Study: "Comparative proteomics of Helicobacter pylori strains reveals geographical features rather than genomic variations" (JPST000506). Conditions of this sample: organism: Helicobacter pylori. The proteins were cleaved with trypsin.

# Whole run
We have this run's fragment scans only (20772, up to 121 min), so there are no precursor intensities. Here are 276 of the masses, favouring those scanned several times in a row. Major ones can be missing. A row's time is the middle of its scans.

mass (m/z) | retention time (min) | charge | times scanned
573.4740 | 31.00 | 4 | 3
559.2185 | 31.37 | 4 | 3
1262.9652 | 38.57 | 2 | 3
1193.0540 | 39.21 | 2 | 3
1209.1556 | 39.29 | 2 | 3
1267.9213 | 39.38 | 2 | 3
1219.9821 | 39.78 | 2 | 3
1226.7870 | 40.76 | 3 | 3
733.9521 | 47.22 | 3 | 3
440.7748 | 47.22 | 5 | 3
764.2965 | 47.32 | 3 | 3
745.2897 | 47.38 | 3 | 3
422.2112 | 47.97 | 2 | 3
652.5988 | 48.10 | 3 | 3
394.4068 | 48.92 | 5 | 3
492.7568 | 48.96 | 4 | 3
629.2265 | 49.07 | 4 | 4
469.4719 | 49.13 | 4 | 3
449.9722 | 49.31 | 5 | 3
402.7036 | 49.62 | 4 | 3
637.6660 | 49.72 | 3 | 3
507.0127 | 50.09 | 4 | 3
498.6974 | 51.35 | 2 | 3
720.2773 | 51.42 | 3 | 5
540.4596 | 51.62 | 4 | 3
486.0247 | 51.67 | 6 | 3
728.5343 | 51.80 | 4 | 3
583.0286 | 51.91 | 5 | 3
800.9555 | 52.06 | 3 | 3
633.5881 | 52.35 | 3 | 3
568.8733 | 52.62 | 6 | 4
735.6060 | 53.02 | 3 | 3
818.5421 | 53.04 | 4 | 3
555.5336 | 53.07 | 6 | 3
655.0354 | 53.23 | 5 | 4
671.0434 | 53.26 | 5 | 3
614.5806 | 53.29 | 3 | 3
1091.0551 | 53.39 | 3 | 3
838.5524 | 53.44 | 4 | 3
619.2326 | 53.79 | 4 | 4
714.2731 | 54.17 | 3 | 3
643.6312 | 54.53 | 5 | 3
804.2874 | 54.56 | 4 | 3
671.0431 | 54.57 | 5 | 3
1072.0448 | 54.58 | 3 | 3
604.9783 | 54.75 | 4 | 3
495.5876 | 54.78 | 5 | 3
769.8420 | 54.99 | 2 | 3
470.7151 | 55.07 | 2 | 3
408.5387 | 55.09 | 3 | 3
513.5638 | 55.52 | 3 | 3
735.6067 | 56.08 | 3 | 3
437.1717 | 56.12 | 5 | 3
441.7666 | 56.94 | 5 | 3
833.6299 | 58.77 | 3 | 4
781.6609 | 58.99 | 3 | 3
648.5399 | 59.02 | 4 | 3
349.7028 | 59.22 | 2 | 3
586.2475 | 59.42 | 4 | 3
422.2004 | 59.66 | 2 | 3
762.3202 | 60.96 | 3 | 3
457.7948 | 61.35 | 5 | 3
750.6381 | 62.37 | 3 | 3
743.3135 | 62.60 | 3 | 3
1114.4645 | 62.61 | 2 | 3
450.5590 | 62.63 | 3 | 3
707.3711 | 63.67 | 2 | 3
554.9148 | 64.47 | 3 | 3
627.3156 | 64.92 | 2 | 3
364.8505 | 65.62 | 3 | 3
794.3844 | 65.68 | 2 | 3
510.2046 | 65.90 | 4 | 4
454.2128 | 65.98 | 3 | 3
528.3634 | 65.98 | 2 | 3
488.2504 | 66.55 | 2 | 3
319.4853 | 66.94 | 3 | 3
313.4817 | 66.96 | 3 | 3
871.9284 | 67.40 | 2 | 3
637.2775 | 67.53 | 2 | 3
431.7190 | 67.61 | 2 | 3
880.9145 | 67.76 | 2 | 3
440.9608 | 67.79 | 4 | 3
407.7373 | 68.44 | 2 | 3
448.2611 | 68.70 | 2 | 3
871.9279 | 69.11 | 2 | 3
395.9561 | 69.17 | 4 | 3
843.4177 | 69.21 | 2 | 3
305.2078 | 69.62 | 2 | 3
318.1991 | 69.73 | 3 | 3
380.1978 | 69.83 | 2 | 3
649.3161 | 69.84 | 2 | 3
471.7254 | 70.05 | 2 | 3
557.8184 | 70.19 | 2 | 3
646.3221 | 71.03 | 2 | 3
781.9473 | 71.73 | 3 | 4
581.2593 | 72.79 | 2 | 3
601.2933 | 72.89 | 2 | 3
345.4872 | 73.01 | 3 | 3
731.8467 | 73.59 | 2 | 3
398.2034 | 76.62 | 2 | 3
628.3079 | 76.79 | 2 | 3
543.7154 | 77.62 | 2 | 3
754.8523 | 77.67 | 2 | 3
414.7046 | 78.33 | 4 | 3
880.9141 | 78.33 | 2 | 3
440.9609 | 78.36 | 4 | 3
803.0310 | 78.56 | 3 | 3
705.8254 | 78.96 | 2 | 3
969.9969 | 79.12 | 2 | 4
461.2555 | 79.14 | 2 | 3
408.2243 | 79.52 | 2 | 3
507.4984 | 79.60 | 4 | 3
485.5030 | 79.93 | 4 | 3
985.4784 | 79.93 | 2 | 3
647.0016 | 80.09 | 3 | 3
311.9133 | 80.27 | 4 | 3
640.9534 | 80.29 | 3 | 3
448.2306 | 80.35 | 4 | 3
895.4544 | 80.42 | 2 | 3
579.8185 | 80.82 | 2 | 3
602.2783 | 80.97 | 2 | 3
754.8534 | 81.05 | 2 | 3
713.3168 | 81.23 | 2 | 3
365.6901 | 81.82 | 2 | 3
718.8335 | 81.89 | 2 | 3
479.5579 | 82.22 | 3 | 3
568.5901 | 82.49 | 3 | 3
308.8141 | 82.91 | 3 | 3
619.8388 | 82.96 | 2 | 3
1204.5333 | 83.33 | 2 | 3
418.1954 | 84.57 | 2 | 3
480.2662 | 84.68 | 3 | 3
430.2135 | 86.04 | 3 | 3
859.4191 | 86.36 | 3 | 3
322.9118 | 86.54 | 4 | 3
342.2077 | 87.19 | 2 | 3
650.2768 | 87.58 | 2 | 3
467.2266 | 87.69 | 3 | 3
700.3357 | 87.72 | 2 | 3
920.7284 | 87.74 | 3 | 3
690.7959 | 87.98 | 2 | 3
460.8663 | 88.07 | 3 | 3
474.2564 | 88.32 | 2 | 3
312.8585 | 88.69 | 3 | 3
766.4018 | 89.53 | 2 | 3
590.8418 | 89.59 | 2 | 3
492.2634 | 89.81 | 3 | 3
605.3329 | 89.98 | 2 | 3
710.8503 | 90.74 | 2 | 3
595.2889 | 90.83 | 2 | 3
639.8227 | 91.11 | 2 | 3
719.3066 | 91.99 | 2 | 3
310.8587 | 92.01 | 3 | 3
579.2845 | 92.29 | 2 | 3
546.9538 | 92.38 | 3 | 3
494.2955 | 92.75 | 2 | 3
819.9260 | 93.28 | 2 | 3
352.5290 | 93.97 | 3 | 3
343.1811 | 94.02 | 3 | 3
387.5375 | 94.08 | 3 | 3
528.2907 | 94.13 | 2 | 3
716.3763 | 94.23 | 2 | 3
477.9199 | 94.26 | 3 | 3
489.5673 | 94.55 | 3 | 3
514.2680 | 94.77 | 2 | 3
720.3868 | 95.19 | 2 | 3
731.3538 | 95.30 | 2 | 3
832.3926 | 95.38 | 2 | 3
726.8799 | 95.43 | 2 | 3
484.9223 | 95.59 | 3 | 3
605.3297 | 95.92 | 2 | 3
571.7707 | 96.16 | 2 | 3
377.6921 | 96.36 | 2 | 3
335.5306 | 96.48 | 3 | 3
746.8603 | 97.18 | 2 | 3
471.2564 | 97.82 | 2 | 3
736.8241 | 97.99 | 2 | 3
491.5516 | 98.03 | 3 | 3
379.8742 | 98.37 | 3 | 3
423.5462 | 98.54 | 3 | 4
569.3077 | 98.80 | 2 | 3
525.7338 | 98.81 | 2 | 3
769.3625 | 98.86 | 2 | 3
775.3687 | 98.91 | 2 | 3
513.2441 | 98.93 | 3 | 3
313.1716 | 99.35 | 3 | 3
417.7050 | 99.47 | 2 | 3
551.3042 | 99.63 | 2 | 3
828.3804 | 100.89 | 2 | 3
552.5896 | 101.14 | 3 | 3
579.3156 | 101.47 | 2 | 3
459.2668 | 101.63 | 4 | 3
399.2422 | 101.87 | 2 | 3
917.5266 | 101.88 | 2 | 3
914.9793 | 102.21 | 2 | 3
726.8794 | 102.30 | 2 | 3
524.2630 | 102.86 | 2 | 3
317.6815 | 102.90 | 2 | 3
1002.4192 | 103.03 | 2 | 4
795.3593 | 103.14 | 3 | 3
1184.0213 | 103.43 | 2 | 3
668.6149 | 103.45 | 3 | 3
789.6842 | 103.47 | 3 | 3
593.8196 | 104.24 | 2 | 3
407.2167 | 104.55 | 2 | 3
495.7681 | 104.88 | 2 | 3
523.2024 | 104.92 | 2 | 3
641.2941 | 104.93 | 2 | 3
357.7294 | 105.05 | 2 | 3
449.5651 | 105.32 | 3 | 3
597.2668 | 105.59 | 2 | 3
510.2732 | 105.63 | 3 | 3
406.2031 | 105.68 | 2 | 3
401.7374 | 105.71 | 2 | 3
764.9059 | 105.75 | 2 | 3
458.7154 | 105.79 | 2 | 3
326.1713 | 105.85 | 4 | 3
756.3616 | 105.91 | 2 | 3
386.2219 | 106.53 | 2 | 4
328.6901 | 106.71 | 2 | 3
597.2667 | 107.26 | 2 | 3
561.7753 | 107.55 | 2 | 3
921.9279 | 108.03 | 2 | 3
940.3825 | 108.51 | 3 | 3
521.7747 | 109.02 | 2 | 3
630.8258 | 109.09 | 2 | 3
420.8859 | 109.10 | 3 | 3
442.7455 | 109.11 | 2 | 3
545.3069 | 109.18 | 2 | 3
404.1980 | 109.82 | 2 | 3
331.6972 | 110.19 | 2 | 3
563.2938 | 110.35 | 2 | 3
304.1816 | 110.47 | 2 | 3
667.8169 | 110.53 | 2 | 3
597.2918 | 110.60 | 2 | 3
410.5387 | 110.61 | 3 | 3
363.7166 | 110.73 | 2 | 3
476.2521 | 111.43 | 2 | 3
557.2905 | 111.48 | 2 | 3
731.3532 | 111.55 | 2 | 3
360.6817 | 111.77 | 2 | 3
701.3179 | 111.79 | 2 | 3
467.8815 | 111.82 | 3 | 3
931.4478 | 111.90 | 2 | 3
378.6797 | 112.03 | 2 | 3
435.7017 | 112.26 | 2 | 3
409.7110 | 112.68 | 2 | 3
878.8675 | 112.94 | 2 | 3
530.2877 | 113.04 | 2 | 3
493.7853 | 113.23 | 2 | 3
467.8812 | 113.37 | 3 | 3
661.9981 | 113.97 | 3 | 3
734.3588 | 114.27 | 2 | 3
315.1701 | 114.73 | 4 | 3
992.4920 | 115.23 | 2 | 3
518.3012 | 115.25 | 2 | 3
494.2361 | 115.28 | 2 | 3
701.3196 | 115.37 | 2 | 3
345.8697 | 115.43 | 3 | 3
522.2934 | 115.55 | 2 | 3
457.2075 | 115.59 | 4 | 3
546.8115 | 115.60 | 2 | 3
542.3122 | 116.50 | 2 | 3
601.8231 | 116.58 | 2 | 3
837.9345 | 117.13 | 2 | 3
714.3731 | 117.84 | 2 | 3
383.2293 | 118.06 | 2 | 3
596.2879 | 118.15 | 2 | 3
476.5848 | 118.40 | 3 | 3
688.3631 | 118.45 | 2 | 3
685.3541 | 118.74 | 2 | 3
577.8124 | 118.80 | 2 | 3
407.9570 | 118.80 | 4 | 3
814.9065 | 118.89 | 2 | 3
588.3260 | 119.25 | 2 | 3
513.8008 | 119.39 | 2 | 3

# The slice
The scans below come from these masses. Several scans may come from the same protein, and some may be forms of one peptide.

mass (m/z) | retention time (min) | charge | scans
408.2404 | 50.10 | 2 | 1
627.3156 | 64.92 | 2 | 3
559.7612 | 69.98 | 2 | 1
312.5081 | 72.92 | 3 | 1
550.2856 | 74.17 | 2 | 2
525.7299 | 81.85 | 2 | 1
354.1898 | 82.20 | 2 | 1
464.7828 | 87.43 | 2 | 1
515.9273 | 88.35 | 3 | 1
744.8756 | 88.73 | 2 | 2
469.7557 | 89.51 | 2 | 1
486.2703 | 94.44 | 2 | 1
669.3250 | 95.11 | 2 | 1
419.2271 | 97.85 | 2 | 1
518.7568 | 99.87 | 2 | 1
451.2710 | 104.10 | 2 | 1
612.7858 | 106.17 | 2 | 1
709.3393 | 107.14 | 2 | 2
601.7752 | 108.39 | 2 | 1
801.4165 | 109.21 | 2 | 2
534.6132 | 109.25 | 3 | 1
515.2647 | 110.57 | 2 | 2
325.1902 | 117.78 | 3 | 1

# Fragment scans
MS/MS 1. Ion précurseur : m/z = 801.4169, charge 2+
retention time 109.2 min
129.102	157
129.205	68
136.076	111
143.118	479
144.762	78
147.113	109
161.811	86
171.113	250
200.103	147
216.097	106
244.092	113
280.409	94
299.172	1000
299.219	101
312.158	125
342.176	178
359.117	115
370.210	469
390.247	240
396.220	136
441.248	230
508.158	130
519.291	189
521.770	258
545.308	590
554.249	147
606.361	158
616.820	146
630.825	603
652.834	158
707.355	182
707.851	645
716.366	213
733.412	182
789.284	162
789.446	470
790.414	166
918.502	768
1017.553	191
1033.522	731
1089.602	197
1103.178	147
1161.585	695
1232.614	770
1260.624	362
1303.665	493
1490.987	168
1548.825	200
Sequence: AVQAAQDGQTLESRK
Estimated confidence: high, 99%
Peaks accounted for: 129.10 y1-H2O, 143.12 a2, 147.11 y1, 171.11 b2, 200.10 int QA, 216.10 int QD-CO, 244.09 int QD, 299.17 b3, 370.21 b4, 390.25 y3, 441.25 b5, 519.29 y4, 616.82 y11²⁺, 707.36 y13-H2O²⁺, 707.85 y13-NH3²⁺, 716.37 y13²⁺, 733.41 y6, 918.50 y8, 1033.52 y9, 1161.59 y10, 1232.61 y11, 1303.67 y12

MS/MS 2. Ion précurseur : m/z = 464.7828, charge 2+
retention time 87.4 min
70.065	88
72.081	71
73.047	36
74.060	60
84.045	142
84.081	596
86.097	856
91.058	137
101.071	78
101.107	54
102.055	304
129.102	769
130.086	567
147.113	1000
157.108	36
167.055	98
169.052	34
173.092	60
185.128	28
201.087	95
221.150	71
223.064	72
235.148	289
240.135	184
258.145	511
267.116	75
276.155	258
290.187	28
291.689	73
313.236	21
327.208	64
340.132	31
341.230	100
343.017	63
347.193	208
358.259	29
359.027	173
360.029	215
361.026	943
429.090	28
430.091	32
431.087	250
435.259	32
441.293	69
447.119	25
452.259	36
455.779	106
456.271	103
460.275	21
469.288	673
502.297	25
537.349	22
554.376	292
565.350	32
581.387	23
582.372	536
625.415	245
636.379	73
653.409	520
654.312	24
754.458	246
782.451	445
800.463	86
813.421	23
Sequence: RAIQIAEK
Estimated confidence: high, 99%
Peaks accounted for: 84.05 Imm-E-H2O, 84.08 Imm-K-NH3, 86.10 Imm-L/I, 101.07 Imm-Q, 101.11 Imm-K, 102.06 Imm-E, 129.10 y1-H2O, 130.09 y1-NH3, 147.11 y1, 173.09 int AE-CO, 185.13 int AI, 201.09 int AE, 235.15 b4²⁺, 258.15 y2-H2O, 276.16 y2, 291.69 b5²⁺, 313.24 a3, 327.21 b6²⁺, 341.23 b3, 347.19 y3, 441.29 a4, 452.26 b4-NH3, 455.78 parent-H2O²⁺, 456.27 parent-NH3²⁺, 460.28 y4, 469.29 b4, 554.38 a5, 565.35 b5-NH3, 582.37 b5, 625.42 a6, 636.38 b6-NH3, 653.41 b6, 754.46 a7, 782.45 b7

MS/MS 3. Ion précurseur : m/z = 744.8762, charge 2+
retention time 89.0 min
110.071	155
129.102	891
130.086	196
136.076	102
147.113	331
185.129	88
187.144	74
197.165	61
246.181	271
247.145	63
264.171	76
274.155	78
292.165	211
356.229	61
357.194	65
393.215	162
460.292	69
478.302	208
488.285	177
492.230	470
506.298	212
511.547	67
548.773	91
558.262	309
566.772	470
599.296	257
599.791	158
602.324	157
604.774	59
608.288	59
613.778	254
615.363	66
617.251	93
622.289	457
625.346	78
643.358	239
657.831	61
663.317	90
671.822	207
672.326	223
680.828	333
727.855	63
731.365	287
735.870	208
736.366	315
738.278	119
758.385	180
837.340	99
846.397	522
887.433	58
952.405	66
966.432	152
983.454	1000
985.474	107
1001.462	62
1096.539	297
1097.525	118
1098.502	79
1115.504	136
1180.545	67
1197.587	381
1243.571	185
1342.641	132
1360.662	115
Sequence: KYTIHDENNQVK
Estimated confidence: high, 99%
Peaks accounted for: 110.07 Imm-H, 129.10 y1-H2O, 130.09 y1-NH3, 136.08 Imm-Y, 147.11 y1, 246.18 y2, 264.17 a2, 274.16 b2-H2O, 292.17 b2, 356.23 y3-H2O, 393.22 b3, 478.30 a4, 488.29 y4, 492.23 y8²⁺, 506.30 b4, 548.77 y9²⁺, 558.26 b9²⁺, 599.30 y10²⁺, 602.32 y5, 613.78 b10-NH3²⁺, 615.36 a5, 622.29 b10²⁺, 625.35 b5-H2O, 643.36 b5, 663.32 b11-NH3²⁺, 671.82 b11²⁺, 672.33 b11²⁺ isotope, 680.83 y11²⁺, 731.37 y6, 735.87 parent-H2O²⁺, 736.37 parent-NH3²⁺, 758.39 b6, 846.40 y7, 887.43 b7, 966.43 y8-NH3, 983.45 y8, 1001.46 b8, 1096.54 y9, 1115.50 b9, 1197.59 y10, 1243.57 b10, 1342.64 b11, 1360.66 y11

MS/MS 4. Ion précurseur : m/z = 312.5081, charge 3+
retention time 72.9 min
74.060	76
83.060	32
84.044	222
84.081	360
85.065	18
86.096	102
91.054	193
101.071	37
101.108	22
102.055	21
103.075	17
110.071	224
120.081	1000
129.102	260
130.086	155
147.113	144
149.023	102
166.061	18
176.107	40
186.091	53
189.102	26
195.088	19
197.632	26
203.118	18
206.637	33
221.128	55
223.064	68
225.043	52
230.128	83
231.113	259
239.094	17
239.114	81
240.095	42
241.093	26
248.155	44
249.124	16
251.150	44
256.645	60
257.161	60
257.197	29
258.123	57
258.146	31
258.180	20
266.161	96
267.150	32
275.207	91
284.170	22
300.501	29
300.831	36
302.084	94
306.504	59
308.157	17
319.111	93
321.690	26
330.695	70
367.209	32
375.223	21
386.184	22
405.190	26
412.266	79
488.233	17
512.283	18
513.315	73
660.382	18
Sequence: QFFTHKK
Estimated confidence: high, 99%
Peaks accounted for: 74.06 y1²⁺, 84.04 Imm-Q-NH3, 84.08 Imm-K-NH3, 101.07 a1, 101.11 Imm-K, 110.07 Imm-H, 120.08 Imm-F, 129.10 y1-H2O, 130.09 y1-NH3, 147.11 y1, 206.64 y3²⁺, 221.13 int FT-CO, 231.11 int FT-H2O, 239.11 int TH, 248.16 y4-H2O²⁺, 249.12 int FT, 257.16 y4²⁺, 257.20 y2-H2O, 258.12 b2-H2O, 258.18 y2-NH3, 266.16 int HK, 275.21 y2, 306.50 parent-H2O³⁺, 321.69 y5-H2O²⁺, 330.70 y5²⁺, 367.21 int THK, 386.18 int FTH, 405.19 b3-H2O, 412.27 y3, 513.32 y4, 660.38 y5

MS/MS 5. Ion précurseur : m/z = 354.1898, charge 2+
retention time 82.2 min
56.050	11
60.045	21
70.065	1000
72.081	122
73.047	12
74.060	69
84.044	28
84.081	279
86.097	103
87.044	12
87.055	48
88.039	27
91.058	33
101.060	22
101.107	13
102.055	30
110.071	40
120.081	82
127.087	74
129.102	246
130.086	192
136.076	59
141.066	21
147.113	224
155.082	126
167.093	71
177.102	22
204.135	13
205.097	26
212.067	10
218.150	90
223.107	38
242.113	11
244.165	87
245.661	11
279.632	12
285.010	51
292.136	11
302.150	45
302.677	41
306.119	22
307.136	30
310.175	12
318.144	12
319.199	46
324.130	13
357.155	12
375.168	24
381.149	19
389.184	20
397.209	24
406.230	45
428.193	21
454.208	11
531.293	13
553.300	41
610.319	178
Sequence: PGFSTAK
Estimated confidence: high, 99%
Peaks accounted for: 60.05 Imm-S, 70.07 Imm-P, 74.06 Imm-T, 84.08 Imm-K-NH3, 101.11 Imm-K, 120.08 Imm-F, 127.09 a2, 129.10 y1-H2O, 130.09 y1-NH3, 147.11 y1, 155.08 b2, 177.10 int GF-CO, 205.10 int GF, 218.15 y2, 302.15 b3, 319.20 y3, 389.18 b4, 406.23 y4, 553.30 y5, 610.32 y6

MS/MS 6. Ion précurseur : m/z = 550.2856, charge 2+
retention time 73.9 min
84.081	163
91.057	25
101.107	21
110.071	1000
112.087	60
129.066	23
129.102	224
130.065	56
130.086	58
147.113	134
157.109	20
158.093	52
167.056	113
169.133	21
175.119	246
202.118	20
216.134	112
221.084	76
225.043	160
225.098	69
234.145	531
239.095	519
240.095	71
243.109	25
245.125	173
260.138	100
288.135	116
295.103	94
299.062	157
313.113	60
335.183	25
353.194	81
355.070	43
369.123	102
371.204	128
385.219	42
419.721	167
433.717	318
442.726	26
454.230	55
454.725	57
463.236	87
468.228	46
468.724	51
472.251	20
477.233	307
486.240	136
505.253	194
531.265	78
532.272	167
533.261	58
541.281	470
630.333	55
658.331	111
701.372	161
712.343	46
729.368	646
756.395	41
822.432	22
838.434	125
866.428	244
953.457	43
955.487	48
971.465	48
Sequence: RVESWAHSK
Estimated confidence: high, 99%
Peaks accounted for: 84.08 Imm-K-NH3, 101.11 Imm-K, 110.07 Imm-H, 112.09 Imm-R-NH3, 129.10 y1-H2O, 130.09 y1-NH3, 147.11 y1, 216.13 y2-H2O, 225.10 int HS, 234.15 y2, 353.19 y3-H2O, 371.20 y3, 385.22 b3, 433.72 b7²⁺, 468.23 b8-H2O²⁺, 468.72 b8-NH3²⁺, 472.25 b4, 477.23 b8²⁺, 541.28 parent-H2O²⁺, 630.33 a5, 658.33 b5, 701.37 a6, 712.34 b6-NH3, 729.37 b6, 838.43 a7, 866.43 b7, 953.46 b8

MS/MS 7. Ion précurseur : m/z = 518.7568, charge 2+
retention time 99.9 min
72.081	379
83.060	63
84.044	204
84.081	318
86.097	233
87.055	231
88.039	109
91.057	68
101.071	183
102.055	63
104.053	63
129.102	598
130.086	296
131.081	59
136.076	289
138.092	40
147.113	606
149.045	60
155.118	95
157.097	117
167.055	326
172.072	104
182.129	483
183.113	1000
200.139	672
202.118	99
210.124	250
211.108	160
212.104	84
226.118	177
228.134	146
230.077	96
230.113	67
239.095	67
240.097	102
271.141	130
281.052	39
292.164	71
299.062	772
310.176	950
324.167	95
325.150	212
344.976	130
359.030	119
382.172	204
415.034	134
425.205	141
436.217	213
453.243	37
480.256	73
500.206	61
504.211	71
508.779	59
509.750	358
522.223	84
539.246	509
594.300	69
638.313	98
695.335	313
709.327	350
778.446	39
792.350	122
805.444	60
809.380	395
Sequence: QVNGVNDYK
Estimated confidence: high, 99%
Peaks accounted for: 72.08 Imm-V, 84.04 Imm-Q-NH3, 84.08 Imm-K-NH3, 87.06 Imm-N, 88.04 Imm-D, 101.07 a1, 129.10 y1-H2O, 130.09 y1-NH3, 136.08 Imm-Y, 147.11 y1, 157.10 int GV, 172.07 int NG, 200.14 a2, 210.12 b2-H2O, 211.11 b2-NH3, 228.13 b2, 230.08 int ND, 271.14 int VNG, 292.16 y2-H2O, 310.18 y2, 324.17 b3-H2O, 325.15 b3-NH3, 382.17 b4-NH3, 425.21 y3, 480.26 b5-H2O, 509.75 parent-H2O²⁺, 522.22 y4-NH3, 539.25 y4, 594.30 b6-H2O, 638.31 y5, 695.34 y6, 709.33 b7-H2O, 792.35 y7-NH3, 809.38 y7

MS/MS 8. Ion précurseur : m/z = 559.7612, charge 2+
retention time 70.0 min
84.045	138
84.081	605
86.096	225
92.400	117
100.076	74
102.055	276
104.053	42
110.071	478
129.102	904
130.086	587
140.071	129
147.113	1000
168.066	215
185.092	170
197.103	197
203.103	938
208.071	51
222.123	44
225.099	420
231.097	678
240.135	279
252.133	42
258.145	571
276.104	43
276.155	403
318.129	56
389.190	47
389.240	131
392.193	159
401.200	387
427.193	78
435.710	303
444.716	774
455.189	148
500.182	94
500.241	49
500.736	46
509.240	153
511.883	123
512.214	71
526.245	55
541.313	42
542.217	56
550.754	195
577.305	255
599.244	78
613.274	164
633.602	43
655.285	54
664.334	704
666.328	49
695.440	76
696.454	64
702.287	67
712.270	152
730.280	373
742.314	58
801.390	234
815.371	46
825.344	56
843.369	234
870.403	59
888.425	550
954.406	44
Sequence: TESHSGMLEK
Estimated confidence: low, 50%
Other candidates: TESHSGMIEK (low, 50%)
Fragments explained for the leading candidate: 84.05 Imm-E-H2O, 84.08 Imm-K-NH3, 86.10 Imm-L/I, 102.06 Imm-E, 104.05 Imm-M, 110.07 Imm-H, 129.10 y1-H2O, 130.09 y1-NH3, 147.11 y1, 197.10 int SH-CO, 203.10 a2, 225.10 int SH, 231.10 b2, 258.15 y2-H2O, 276.10 int SGM, 276.16 y2, 318.13 b3, 389.24 y3, 392.19 y7-H2O²⁺, 401.20 y7²⁺, 427.19 a4, 435.71 y8-H2O²⁺, 444.72 y8²⁺, 455.19 b4, 509.24 y9²⁺, 542.22 b5, 550.75 parent-H2O²⁺, 577.31 y5, 599.24 b6, 664.33 y6, 702.29 a7, 712.27 b7-H2O, 730.28 b7, 801.39 y7, 815.37 a8, 843.37 b8, 888.43 y8, 954.41 b9-H2O

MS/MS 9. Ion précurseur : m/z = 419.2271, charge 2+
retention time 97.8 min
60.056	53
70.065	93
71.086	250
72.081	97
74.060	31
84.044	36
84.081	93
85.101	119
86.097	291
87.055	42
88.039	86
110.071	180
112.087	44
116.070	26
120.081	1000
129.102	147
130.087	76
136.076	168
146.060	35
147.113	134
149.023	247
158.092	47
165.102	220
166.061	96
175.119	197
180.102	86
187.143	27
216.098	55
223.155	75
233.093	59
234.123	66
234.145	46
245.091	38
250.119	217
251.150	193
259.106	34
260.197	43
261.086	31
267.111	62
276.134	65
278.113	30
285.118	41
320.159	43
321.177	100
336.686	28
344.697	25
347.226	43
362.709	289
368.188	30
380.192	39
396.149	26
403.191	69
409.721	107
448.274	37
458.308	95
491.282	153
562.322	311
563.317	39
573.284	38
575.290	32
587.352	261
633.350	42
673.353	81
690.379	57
Sequence: FQNTSLK
Estimated confidence: high, 99%
Peaks accounted for: 74.06 Imm-T, 84.04 Imm-Q-NH3, 84.08 Imm-K-NH3, 86.10 Imm-L/I, 87.06 Imm-N, 120.08 Imm-F, 129.10 y1-H2O, 130.09 y1-NH3, 147.11 y1, 259.11 b2-NH3, 260.20 y2, 276.13 b2, 336.69 y6-H2O²⁺, 347.23 y3, 448.27 y4, 562.32 y5, 673.35 y6-NH3, 690.38 y6

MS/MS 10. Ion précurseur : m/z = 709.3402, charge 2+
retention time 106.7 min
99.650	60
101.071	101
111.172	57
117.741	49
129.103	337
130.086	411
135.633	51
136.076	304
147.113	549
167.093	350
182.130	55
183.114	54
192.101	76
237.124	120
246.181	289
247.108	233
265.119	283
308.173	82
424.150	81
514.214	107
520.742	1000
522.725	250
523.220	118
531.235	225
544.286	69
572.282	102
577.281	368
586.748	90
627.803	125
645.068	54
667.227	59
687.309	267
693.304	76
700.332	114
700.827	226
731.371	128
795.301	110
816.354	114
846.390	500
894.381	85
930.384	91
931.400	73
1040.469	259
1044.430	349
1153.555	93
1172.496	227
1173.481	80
Compared with scan 3, the neutral mass is about 71.07 Da lighter. Recurring here: scan 3's y1, y2, y6 and y7. Shifted by that mass: scan 3's b5 to 572.28 (b4 here), b6 to 687.31 (b5 here), b7 to 816.35 (b6 here), b8 to 930.38 (b7 here), b9 to 1044.43 (b8 here).
Sequence: YTIH(cam)DENNQVK
Estimated confidence: fairly high, 90%
Peaks accounted for: 101.07 Imm-Q, 129.10 y1-H2O, 130.09 y1-NH3, 136.08 Imm-Y, 147.11 y1, 237.12 a2, 246.18 y2, 247.11 b2-H2O, 265.12 b2, 308.17 int IH(cam), 514.21 b8-NH3²⁺, 520.74 y8²⁺, 522.73 b8²⁺, 544.29 a4, 572.28 b4, 577.28 y9²⁺, 586.75 b9²⁺, 627.80 y10²⁺, 687.31 b5, 700.33 parent-H2O²⁺, 700.83 parent-NH3²⁺, 731.37 y6, 816.35 b6, 846.39 y7, 930.38 b7, 1040.47 y8, 1044.43 b8, 1153.56 y9, 1172.50 b9

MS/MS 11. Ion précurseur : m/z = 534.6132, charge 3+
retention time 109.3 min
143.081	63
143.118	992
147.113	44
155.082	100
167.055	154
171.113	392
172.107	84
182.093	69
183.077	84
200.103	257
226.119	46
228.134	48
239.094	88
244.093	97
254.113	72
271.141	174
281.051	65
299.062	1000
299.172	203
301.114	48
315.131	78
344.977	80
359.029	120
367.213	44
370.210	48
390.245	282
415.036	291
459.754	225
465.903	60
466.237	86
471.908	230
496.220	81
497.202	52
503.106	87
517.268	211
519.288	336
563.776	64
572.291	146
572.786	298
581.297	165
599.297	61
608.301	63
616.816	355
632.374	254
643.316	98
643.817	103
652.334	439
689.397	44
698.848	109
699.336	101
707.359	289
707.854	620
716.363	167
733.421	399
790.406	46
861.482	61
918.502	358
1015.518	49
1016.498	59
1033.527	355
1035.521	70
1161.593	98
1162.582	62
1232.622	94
Same neutral mass as scan 1, at another charge and at about the same time. The peaks in common include scan 1's y4, y6, y8, y9, y10, y11, y11²⁺ and y13²⁺.
Sequence: AVQAAQDGQTLESRK
Estimated confidence: high, 99%
Peaks accounted for: 143.08 int AA, 143.12 a2, 147.11 y1, 171.11 b2, 172.11 int QA-CO, 200.10 int QA, 228.13 int VQ, 244.09 int QD, 271.14 int QAA, 299.17 b3, 301.11 int QDG, 315.13 int AQD, 367.21 y6²⁺, 370.21 b4, 390.25 y3, 459.75 y8²⁺, 517.27 y9²⁺, 519.29 y4, 572.29 y10-H2O²⁺, 572.79 y10-NH3²⁺, 581.30 y10²⁺, 608.30 y11-NH3²⁺, 616.82 y11²⁺, 632.37 y5, 643.82 y12-NH3²⁺, 652.33 y12²⁺, 707.36 y13-H2O²⁺, 707.85 y13-NH3²⁺, 716.36 y13²⁺, 733.42 y6, 861.48 y7, 918.50 y8, 1015.52 y9-H2O, 1016.50 y9-NH3, 1033.53 y9, 1161.59 y10, 1232.62 y11

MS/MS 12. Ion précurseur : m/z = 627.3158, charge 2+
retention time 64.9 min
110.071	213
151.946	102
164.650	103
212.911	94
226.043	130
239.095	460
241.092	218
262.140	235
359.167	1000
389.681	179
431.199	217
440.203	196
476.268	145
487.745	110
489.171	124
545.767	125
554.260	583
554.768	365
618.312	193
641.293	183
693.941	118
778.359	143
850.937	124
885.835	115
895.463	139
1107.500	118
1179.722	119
Sequence: RSDPNAHTLDK
Estimated confidence: high, 99%
Peaks accounted for: 110.07 Imm-H, 262.14 y2, 359.17 b3, 389.68 b7²⁺, 431.20 b8-H2O²⁺, 440.20 b8²⁺, 476.27 y4, 487.75 b9-H2O²⁺, 554.26 b10²⁺, 618.31 parent-H2O²⁺, 641.29 b6, 778.36 b7, 895.46 y8, 1107.50 b10

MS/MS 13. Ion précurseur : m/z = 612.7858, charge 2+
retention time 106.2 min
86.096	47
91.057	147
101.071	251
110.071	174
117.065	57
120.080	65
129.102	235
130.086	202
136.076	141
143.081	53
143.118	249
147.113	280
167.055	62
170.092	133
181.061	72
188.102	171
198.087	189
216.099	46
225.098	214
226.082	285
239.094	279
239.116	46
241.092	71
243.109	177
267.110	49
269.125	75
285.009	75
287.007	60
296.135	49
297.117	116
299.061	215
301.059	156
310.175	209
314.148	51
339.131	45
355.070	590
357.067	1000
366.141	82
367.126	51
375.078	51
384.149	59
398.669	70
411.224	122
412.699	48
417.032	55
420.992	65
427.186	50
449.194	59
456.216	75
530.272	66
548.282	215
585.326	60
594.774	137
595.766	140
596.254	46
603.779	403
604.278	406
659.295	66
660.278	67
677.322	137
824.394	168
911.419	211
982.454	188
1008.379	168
Sequence: QNASFEHTYK
Estimated confidence: high, 99%
Peaks accounted for: 101.07 a1, 110.07 Imm-H, 120.08 Imm-F, 129.10 y1-H2O, 130.09 y1-NH3, 136.08 Imm-Y, 147.11 y1, 225.10 b2-H2O, 226.08 b2-NH3, 239.12 int HT, 243.11 b2, 267.11 int EH, 296.14 b3-H2O, 297.12 b3-NH3, 310.18 y2, 314.15 b3, 384.15 b4-NH3, 398.67 b7-H2O²⁺, 411.22 y3, 412.70 y6²⁺, 449.19 b8-H2O²⁺, 456.22 y7²⁺, 530.27 y4-H2O, 548.28 y4, 603.78 parent-H2O²⁺, 604.28 parent-NH3²⁺, 677.32 y5, 824.39 y6, 911.42 y7, 982.45 y8

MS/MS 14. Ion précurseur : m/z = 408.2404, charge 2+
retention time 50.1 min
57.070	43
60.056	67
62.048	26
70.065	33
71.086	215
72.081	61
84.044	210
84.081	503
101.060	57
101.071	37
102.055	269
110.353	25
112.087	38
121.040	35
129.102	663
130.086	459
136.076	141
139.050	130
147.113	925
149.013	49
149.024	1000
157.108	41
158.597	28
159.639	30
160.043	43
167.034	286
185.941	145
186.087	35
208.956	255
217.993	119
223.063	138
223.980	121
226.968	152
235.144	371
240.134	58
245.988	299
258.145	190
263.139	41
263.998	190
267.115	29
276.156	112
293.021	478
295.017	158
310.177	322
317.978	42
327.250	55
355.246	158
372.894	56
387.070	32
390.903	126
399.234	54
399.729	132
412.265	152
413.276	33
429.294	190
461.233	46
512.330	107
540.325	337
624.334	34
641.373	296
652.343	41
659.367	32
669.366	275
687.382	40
Sequence: RVVGQEK
Estimated confidence: high, 98%
Peaks accounted for: 72.08 Imm-V, 84.04 Imm-E-H2O, 84.08 Imm-K-NH3, 101.07 Imm-Q, 102.06 Imm-E, 112.09 Imm-R-NH3, 129.10 y1-H2O, 130.09 y1-NH3, 147.11 y1, 258.15 y2-H2O, 276.16 y2, 327.25 a3, 355.25 b3, 399.23 parent-H2O²⁺, 399.73 parent-NH3²⁺, 412.27 b4, 461.23 y4, 512.33 a5, 540.33 b5, 641.37 a6, 652.34 b6-NH3, 659.37 y6, 669.37 b6

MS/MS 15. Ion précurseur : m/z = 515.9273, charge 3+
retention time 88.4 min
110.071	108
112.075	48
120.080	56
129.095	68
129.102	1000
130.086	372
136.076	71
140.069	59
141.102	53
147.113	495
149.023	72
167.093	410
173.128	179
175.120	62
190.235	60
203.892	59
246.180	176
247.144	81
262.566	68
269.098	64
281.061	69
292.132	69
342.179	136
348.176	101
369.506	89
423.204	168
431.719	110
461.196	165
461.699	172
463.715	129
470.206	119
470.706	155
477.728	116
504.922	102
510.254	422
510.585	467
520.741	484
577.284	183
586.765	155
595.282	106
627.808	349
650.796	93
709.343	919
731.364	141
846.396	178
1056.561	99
Against scan 3, this peptide measures about 57.02 Da heavier. Shared peaks include scan 3's y1, y2, y6 and y7. Shifted by that mass, divided by the ion's charge: that scan's b9²⁺ to 586.77, b10²⁺ to 650.80, y8²⁺ to 520.74, y9²⁺ to 577.28, y10²⁺ to 627.81.
Sequence: KYTIH(cam)DENNQVK
Estimated confidence: medium, 75%
Other candidates: none of these (very low, 25%)
Peaks accounted for: 110.07 Imm-H, 129.10 y1-H2O, 130.09 y1-NH3, 136.08 Imm-Y, 147.11 y1, 246.18 y2, 342.18 b5-NH3²⁺, 463.72 b7-H2O²⁺, 510.25 parent-NH3³⁺, 510.59 parent-NH3³⁺ isotope, 520.74 y8²⁺, 577.28 y9²⁺, 586.77 b9²⁺, 627.81 y10²⁺, 650.80 b10²⁺, 709.34 y11²⁺, 731.36 y6, 846.40 y7

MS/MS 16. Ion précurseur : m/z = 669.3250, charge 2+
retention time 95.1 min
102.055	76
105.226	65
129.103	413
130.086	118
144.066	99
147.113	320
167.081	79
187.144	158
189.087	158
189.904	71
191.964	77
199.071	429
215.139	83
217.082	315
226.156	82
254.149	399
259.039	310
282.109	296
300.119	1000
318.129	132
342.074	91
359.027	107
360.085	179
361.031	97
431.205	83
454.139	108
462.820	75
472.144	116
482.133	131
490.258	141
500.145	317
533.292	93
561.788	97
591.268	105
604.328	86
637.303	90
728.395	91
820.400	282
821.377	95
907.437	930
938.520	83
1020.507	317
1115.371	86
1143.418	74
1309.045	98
Sequence: DTTLSSEAKEEK
Estimated confidence: high, 99%
Peaks accounted for: 102.06 Imm-E, 129.10 y1-H2O, 130.09 y1-NH3, 147.11 y1, 187.14 int TL-CO, 189.09 a2, 199.07 b2-H2O, 215.14 int TL, 217.08 b2, 300.12 b3-H2O, 318.13 b3, 431.21 b4, 533.29 y4, 604.33 y5, 820.40 y7, 907.44 y8, 1020.51 y9

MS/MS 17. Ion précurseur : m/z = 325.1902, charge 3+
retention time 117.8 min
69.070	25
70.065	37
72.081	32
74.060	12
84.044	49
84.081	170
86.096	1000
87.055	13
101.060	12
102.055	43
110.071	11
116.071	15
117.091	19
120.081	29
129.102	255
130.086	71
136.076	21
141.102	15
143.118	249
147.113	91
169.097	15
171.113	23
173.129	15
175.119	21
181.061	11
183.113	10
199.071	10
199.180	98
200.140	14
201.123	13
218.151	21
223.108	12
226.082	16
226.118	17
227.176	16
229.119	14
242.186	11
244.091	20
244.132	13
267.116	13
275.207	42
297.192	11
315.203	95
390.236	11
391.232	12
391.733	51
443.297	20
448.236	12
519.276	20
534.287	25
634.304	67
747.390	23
Sequence: LLIDEDKK
Estimated confidence: medium, 80%
Other candidates: ILLDEDKK (very low, 15%)
Fragments explained for the leading candidate: 74.06 y1²⁺, 84.04 Imm-E-H2O, 84.08 Imm-K-NH3, 86.10 Imm-L/I, 102.06 Imm-E, 129.10 y1-H2O, 130.09 y1-NH3, 147.11 y1, 199.18 a2, 201.12 int ID-CO, 227.18 b2, 229.12 int ID, 275.21 y2, 390.24 y3, 519.28 y4, 634.30 y5, 747.39 y6

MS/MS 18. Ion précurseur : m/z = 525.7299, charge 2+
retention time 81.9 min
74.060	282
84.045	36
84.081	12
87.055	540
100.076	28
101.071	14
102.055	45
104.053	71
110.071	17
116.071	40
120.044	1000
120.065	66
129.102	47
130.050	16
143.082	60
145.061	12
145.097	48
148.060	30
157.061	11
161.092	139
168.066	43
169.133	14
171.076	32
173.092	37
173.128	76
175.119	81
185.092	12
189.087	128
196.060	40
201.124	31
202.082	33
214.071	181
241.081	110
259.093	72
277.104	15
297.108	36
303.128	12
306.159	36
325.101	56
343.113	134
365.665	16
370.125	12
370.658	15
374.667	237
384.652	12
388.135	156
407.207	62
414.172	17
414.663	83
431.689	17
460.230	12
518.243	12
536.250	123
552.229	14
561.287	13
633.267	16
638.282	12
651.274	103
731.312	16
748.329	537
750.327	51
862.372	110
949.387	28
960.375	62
Sequence: TSNPDETMR
Estimated confidence: high, 99%
Peaks accounted for: 74.06 a1, 84.05 Imm-E-H2O, 87.06 Imm-N, 102.06 Imm-E, 104.05 Imm-M, 161.09 a2, 171.08 b2-H2O, 175.12 y1, 189.09 b2, 303.13 b3, 306.16 y2, 365.67 y6-H2O²⁺, 374.67 y6²⁺, 407.21 y3, 431.69 y7²⁺, 518.24 y4-H2O, 536.25 y4, 633.27 y5-H2O, 651.27 y5, 748.33 y6, 862.37 y7

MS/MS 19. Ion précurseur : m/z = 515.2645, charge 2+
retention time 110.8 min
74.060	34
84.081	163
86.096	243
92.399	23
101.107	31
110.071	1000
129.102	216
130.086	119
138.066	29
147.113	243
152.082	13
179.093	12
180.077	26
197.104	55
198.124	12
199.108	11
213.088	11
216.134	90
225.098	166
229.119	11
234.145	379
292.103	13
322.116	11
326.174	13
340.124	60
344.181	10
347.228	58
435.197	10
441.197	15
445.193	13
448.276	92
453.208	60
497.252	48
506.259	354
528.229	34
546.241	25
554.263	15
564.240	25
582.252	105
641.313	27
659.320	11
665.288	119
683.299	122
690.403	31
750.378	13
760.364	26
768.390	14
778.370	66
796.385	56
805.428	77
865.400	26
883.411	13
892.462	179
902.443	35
Sequence: HSDLETLSK
Estimated confidence: high, 99%
Peaks accounted for: 74.06 Imm-T, 84.08 Imm-K-NH3, 86.10 Imm-L/I, 101.11 Imm-K, 110.07 Imm-H, 129.10 y1-H2O, 130.09 y1-NH3, 147.11 y1, 197.10 a2, 216.13 y2-H2O, 225.10 b2, 229.12 int DL, 234.15 y2, 322.12 b3-H2O, 326.17 int LET-H2O, 340.12 b3, 344.18 int LET, 347.23 y3, 435.20 b4-H2O, 445.19 int SDLE, 448.28 y4, 453.21 b4, 506.26 parent-H2O²⁺, 564.24 b5-H2O, 582.25 b5, 665.29 b6-H2O, 683.30 b6, 690.40 y6, 768.39 a7, 778.37 b7-H2O, 796.39 b7, 805.43 y7, 865.40 b8-H2O, 883.41 b8, 892.46 y8

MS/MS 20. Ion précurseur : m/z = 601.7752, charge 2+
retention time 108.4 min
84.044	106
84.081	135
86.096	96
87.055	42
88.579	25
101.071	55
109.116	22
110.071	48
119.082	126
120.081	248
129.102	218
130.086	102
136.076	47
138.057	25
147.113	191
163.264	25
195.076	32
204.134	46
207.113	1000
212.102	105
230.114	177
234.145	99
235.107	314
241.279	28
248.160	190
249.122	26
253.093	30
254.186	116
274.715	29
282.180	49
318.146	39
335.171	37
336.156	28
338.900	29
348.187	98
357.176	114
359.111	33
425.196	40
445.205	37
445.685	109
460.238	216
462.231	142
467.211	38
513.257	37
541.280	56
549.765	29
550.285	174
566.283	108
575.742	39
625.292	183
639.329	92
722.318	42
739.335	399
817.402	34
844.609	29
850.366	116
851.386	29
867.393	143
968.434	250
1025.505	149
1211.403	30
Sequence: SFTQNYNNSK
Estimated confidence: high, 99%
Peaks accounted for: 84.04 Imm-Q-NH3, 84.08 Imm-K-NH3, 87.06 Imm-N, 101.07 Imm-Q, 120.08 Imm-F, 129.10 y1-H2O, 130.09 y1-NH3, 136.08 Imm-Y, 147.11 y1, 207.11 a2, 212.10 int TQ-H2O, 230.11 int TQ, 234.15 y2, 235.11 b2, 249.12 int FT, 318.15 b3-H2O, 336.16 b3, 348.19 y3, 425.20 y7-H2O²⁺, 445.21 y4-NH3, 462.23 y4, 625.29 y5, 739.34 y6, 850.37 y7-NH3, 867.39 y7, 968.43 y8

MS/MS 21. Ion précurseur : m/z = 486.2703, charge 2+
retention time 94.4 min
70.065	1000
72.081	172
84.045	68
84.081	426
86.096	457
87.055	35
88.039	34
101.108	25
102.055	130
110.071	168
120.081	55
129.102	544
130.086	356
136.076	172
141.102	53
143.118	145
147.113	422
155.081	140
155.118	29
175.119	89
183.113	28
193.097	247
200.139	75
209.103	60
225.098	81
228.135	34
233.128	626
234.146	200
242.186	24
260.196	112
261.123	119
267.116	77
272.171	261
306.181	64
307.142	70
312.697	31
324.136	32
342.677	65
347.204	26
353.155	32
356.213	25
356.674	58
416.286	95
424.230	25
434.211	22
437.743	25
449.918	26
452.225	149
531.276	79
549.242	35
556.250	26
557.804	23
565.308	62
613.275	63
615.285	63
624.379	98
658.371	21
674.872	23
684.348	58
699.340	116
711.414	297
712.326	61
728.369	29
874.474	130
Sequence: PYSHAGVLK
Estimated confidence: high, 99%
Peaks accounted for: 70.07 Imm-P, 72.08 Imm-V, 84.08 Imm-K-NH3, 86.10 Imm-L/I, 101.11 Imm-K, 110.07 Imm-H, 129.10 y1-H2O, 130.09 y1-NH3, 136.08 Imm-Y, 147.11 y1, 209.10 int HA, 225.10 int SH, 228.14 int AGV, 233.13 a2, 242.19 y2-H2O, 260.20 y2, 261.12 b2, 307.14 b6²⁺, 312.70 y6²⁺, 347.20 y7-H2O²⁺, 353.16 int SHAG, 356.21 y7²⁺, 356.67 b7²⁺, 416.29 y4, 437.74 y8²⁺, 556.25 b5, 613.28 b6, 624.38 y6, 711.41 y7, 874.47 y8

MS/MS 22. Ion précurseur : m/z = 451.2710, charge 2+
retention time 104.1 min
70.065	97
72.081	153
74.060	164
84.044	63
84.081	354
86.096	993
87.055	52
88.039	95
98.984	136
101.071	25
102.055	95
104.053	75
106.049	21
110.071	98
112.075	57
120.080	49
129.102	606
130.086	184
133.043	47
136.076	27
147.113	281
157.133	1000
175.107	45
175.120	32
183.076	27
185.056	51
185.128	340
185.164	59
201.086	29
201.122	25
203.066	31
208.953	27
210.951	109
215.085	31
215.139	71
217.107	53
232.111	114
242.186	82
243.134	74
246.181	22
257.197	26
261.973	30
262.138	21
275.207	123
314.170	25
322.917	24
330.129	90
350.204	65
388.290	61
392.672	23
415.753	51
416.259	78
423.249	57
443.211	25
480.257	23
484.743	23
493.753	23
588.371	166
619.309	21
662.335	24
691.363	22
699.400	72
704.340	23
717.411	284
Sequence: ALEAELKK
Estimated confidence: high, 99%
Peaks accounted for: 84.04 Imm-E-H2O, 84.08 Imm-K-NH3, 86.10 Imm-L/I, 102.06 Imm-E, 129.10 y1-H2O, 130.09 y1-NH3, 147.11 y1, 157.13 a2, 183.08 int EA-H2O, 185.13 b2, 201.09 int EA, 215.14 int LE-CO, 242.19 int LK, 243.13 int LE, 257.20 y2-H2O, 275.21 y2, 314.17 b3, 330.13 int EAE, 350.20 y6-H2O²⁺, 388.29 y3, 415.75 y7²⁺, 443.21 int LEAE, 588.37 y5, 699.40 y6-H2O, 717.41 y6

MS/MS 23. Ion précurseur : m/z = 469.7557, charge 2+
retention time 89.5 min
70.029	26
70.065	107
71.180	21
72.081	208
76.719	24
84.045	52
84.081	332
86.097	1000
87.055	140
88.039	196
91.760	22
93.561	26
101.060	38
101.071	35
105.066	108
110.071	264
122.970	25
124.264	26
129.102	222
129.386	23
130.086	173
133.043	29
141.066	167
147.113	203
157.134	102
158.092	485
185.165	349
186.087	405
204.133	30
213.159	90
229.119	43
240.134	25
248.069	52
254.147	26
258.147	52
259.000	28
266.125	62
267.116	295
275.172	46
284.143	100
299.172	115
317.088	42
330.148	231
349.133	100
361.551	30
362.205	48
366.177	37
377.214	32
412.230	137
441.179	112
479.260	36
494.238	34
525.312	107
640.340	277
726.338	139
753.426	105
Sequence: NAIDIHQK
Estimated confidence: high, 99%
Peaks accounted for: 84.05 Imm-Q-NH3, 84.08 Imm-K-NH3, 86.10 Imm-L/I, 87.06 a1, 88.04 Imm-D, 101.07 Imm-Q, 110.07 Imm-H, 129.10 y1-H2O, 130.09 y1-NH3, 147.11 y1, 158.09 a2, 186.09 b2, 229.12 int ID, 258.15 y2-NH3, 266.13 int HQ, 275.17 y2, 299.17 b3, 366.18 int DIH, 377.21 y6²⁺, 412.23 y3, 479.26 int IDIH, 494.24 int DIHQ, 525.31 y4, 640.34 y5, 753.43 y6

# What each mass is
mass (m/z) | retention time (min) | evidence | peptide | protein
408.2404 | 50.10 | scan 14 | RVVGQEK | Chaperone protein ClpB (A0ABD7CAX2)
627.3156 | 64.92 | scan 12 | RSDPNAHTLDK | cag3
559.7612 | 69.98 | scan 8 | TESHSGMLEK (I or L uncertain) | Pyridine nucleotide-disulfide oxidoreductase (A0AB36KC76)
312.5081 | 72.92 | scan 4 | QFFTHKK | Outer membrane protein (A0AAC8N1D3)
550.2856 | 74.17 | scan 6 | RVESWAHSK | frdB
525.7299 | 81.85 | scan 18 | TSNPDETMR | cag3
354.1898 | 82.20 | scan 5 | PGFSTAK | histidine kinase (A0A1A9H9R9)
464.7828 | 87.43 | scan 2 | RAIQIAEK | ispH
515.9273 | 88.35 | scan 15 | KYTIH(cam)DENNQVK (uncertain) | rpsQ, if the peptide is right
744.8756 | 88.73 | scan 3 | KYTIHDENNQVK | rpsQ
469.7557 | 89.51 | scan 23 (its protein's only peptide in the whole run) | NAIDIHQK | proC (rests on one peptide)
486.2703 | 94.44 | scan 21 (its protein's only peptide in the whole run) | PYSHAGVLK | HesA/MoeB/ThiF family protein (A0A7K1P0N7) (rests on one peptide)
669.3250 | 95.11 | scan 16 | DTTLSSEAKEEK | feoB
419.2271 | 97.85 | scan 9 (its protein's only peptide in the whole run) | FQNTSLK | DUF3971 domain-containing protein (A0ABD6HVH0) (rests on one peptide)
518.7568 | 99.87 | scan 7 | QVNGVNDYK | flaB
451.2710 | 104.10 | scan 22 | ALEAELKK | cag3
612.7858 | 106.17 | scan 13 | QNASFEHTYK | feoB
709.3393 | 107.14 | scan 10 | YTIH(cam)DENNQVK | rpsQ
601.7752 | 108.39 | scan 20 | SFTQNYNNSK | Toxin (A0A7K1P1H8)
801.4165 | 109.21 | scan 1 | AVQAAQDGQTLESRK | a variant or close relative of flaB
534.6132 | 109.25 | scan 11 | AVQAAQDGQTLESRK | a variant or close relative of flaB
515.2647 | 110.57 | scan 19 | HSDLETLSK | cheV1
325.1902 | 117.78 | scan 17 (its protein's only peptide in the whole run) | LLIDEDKK (I or L uncertain) | pfeS (rests on one peptide)

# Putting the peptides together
- Scans 1, 7 and 11: 2 peptides of Flagellin B (flaB, Q07911) or of its close relatives.
- Scans 3 and 10: 2 peptides of Small ribosomal subunit protein uS17 (rpsQ, P66449). These scans cover residues 46-57 of its 86 residues. Scan 15 may belong here too.
- Scans 12, 18 and 22: 3 peptides of Cag pathogenicity island protein 3 (cag3, A0A2Z5VB73). These scans cover residues 184-194, 333-340 and 357-365 of its 481 residues.
- Scans 13 and 16: 2 peptides of Fe(2+) transporter FeoB (feoB, O25396). These scans cover residues 206-215 and 490-501 of its 642 residues.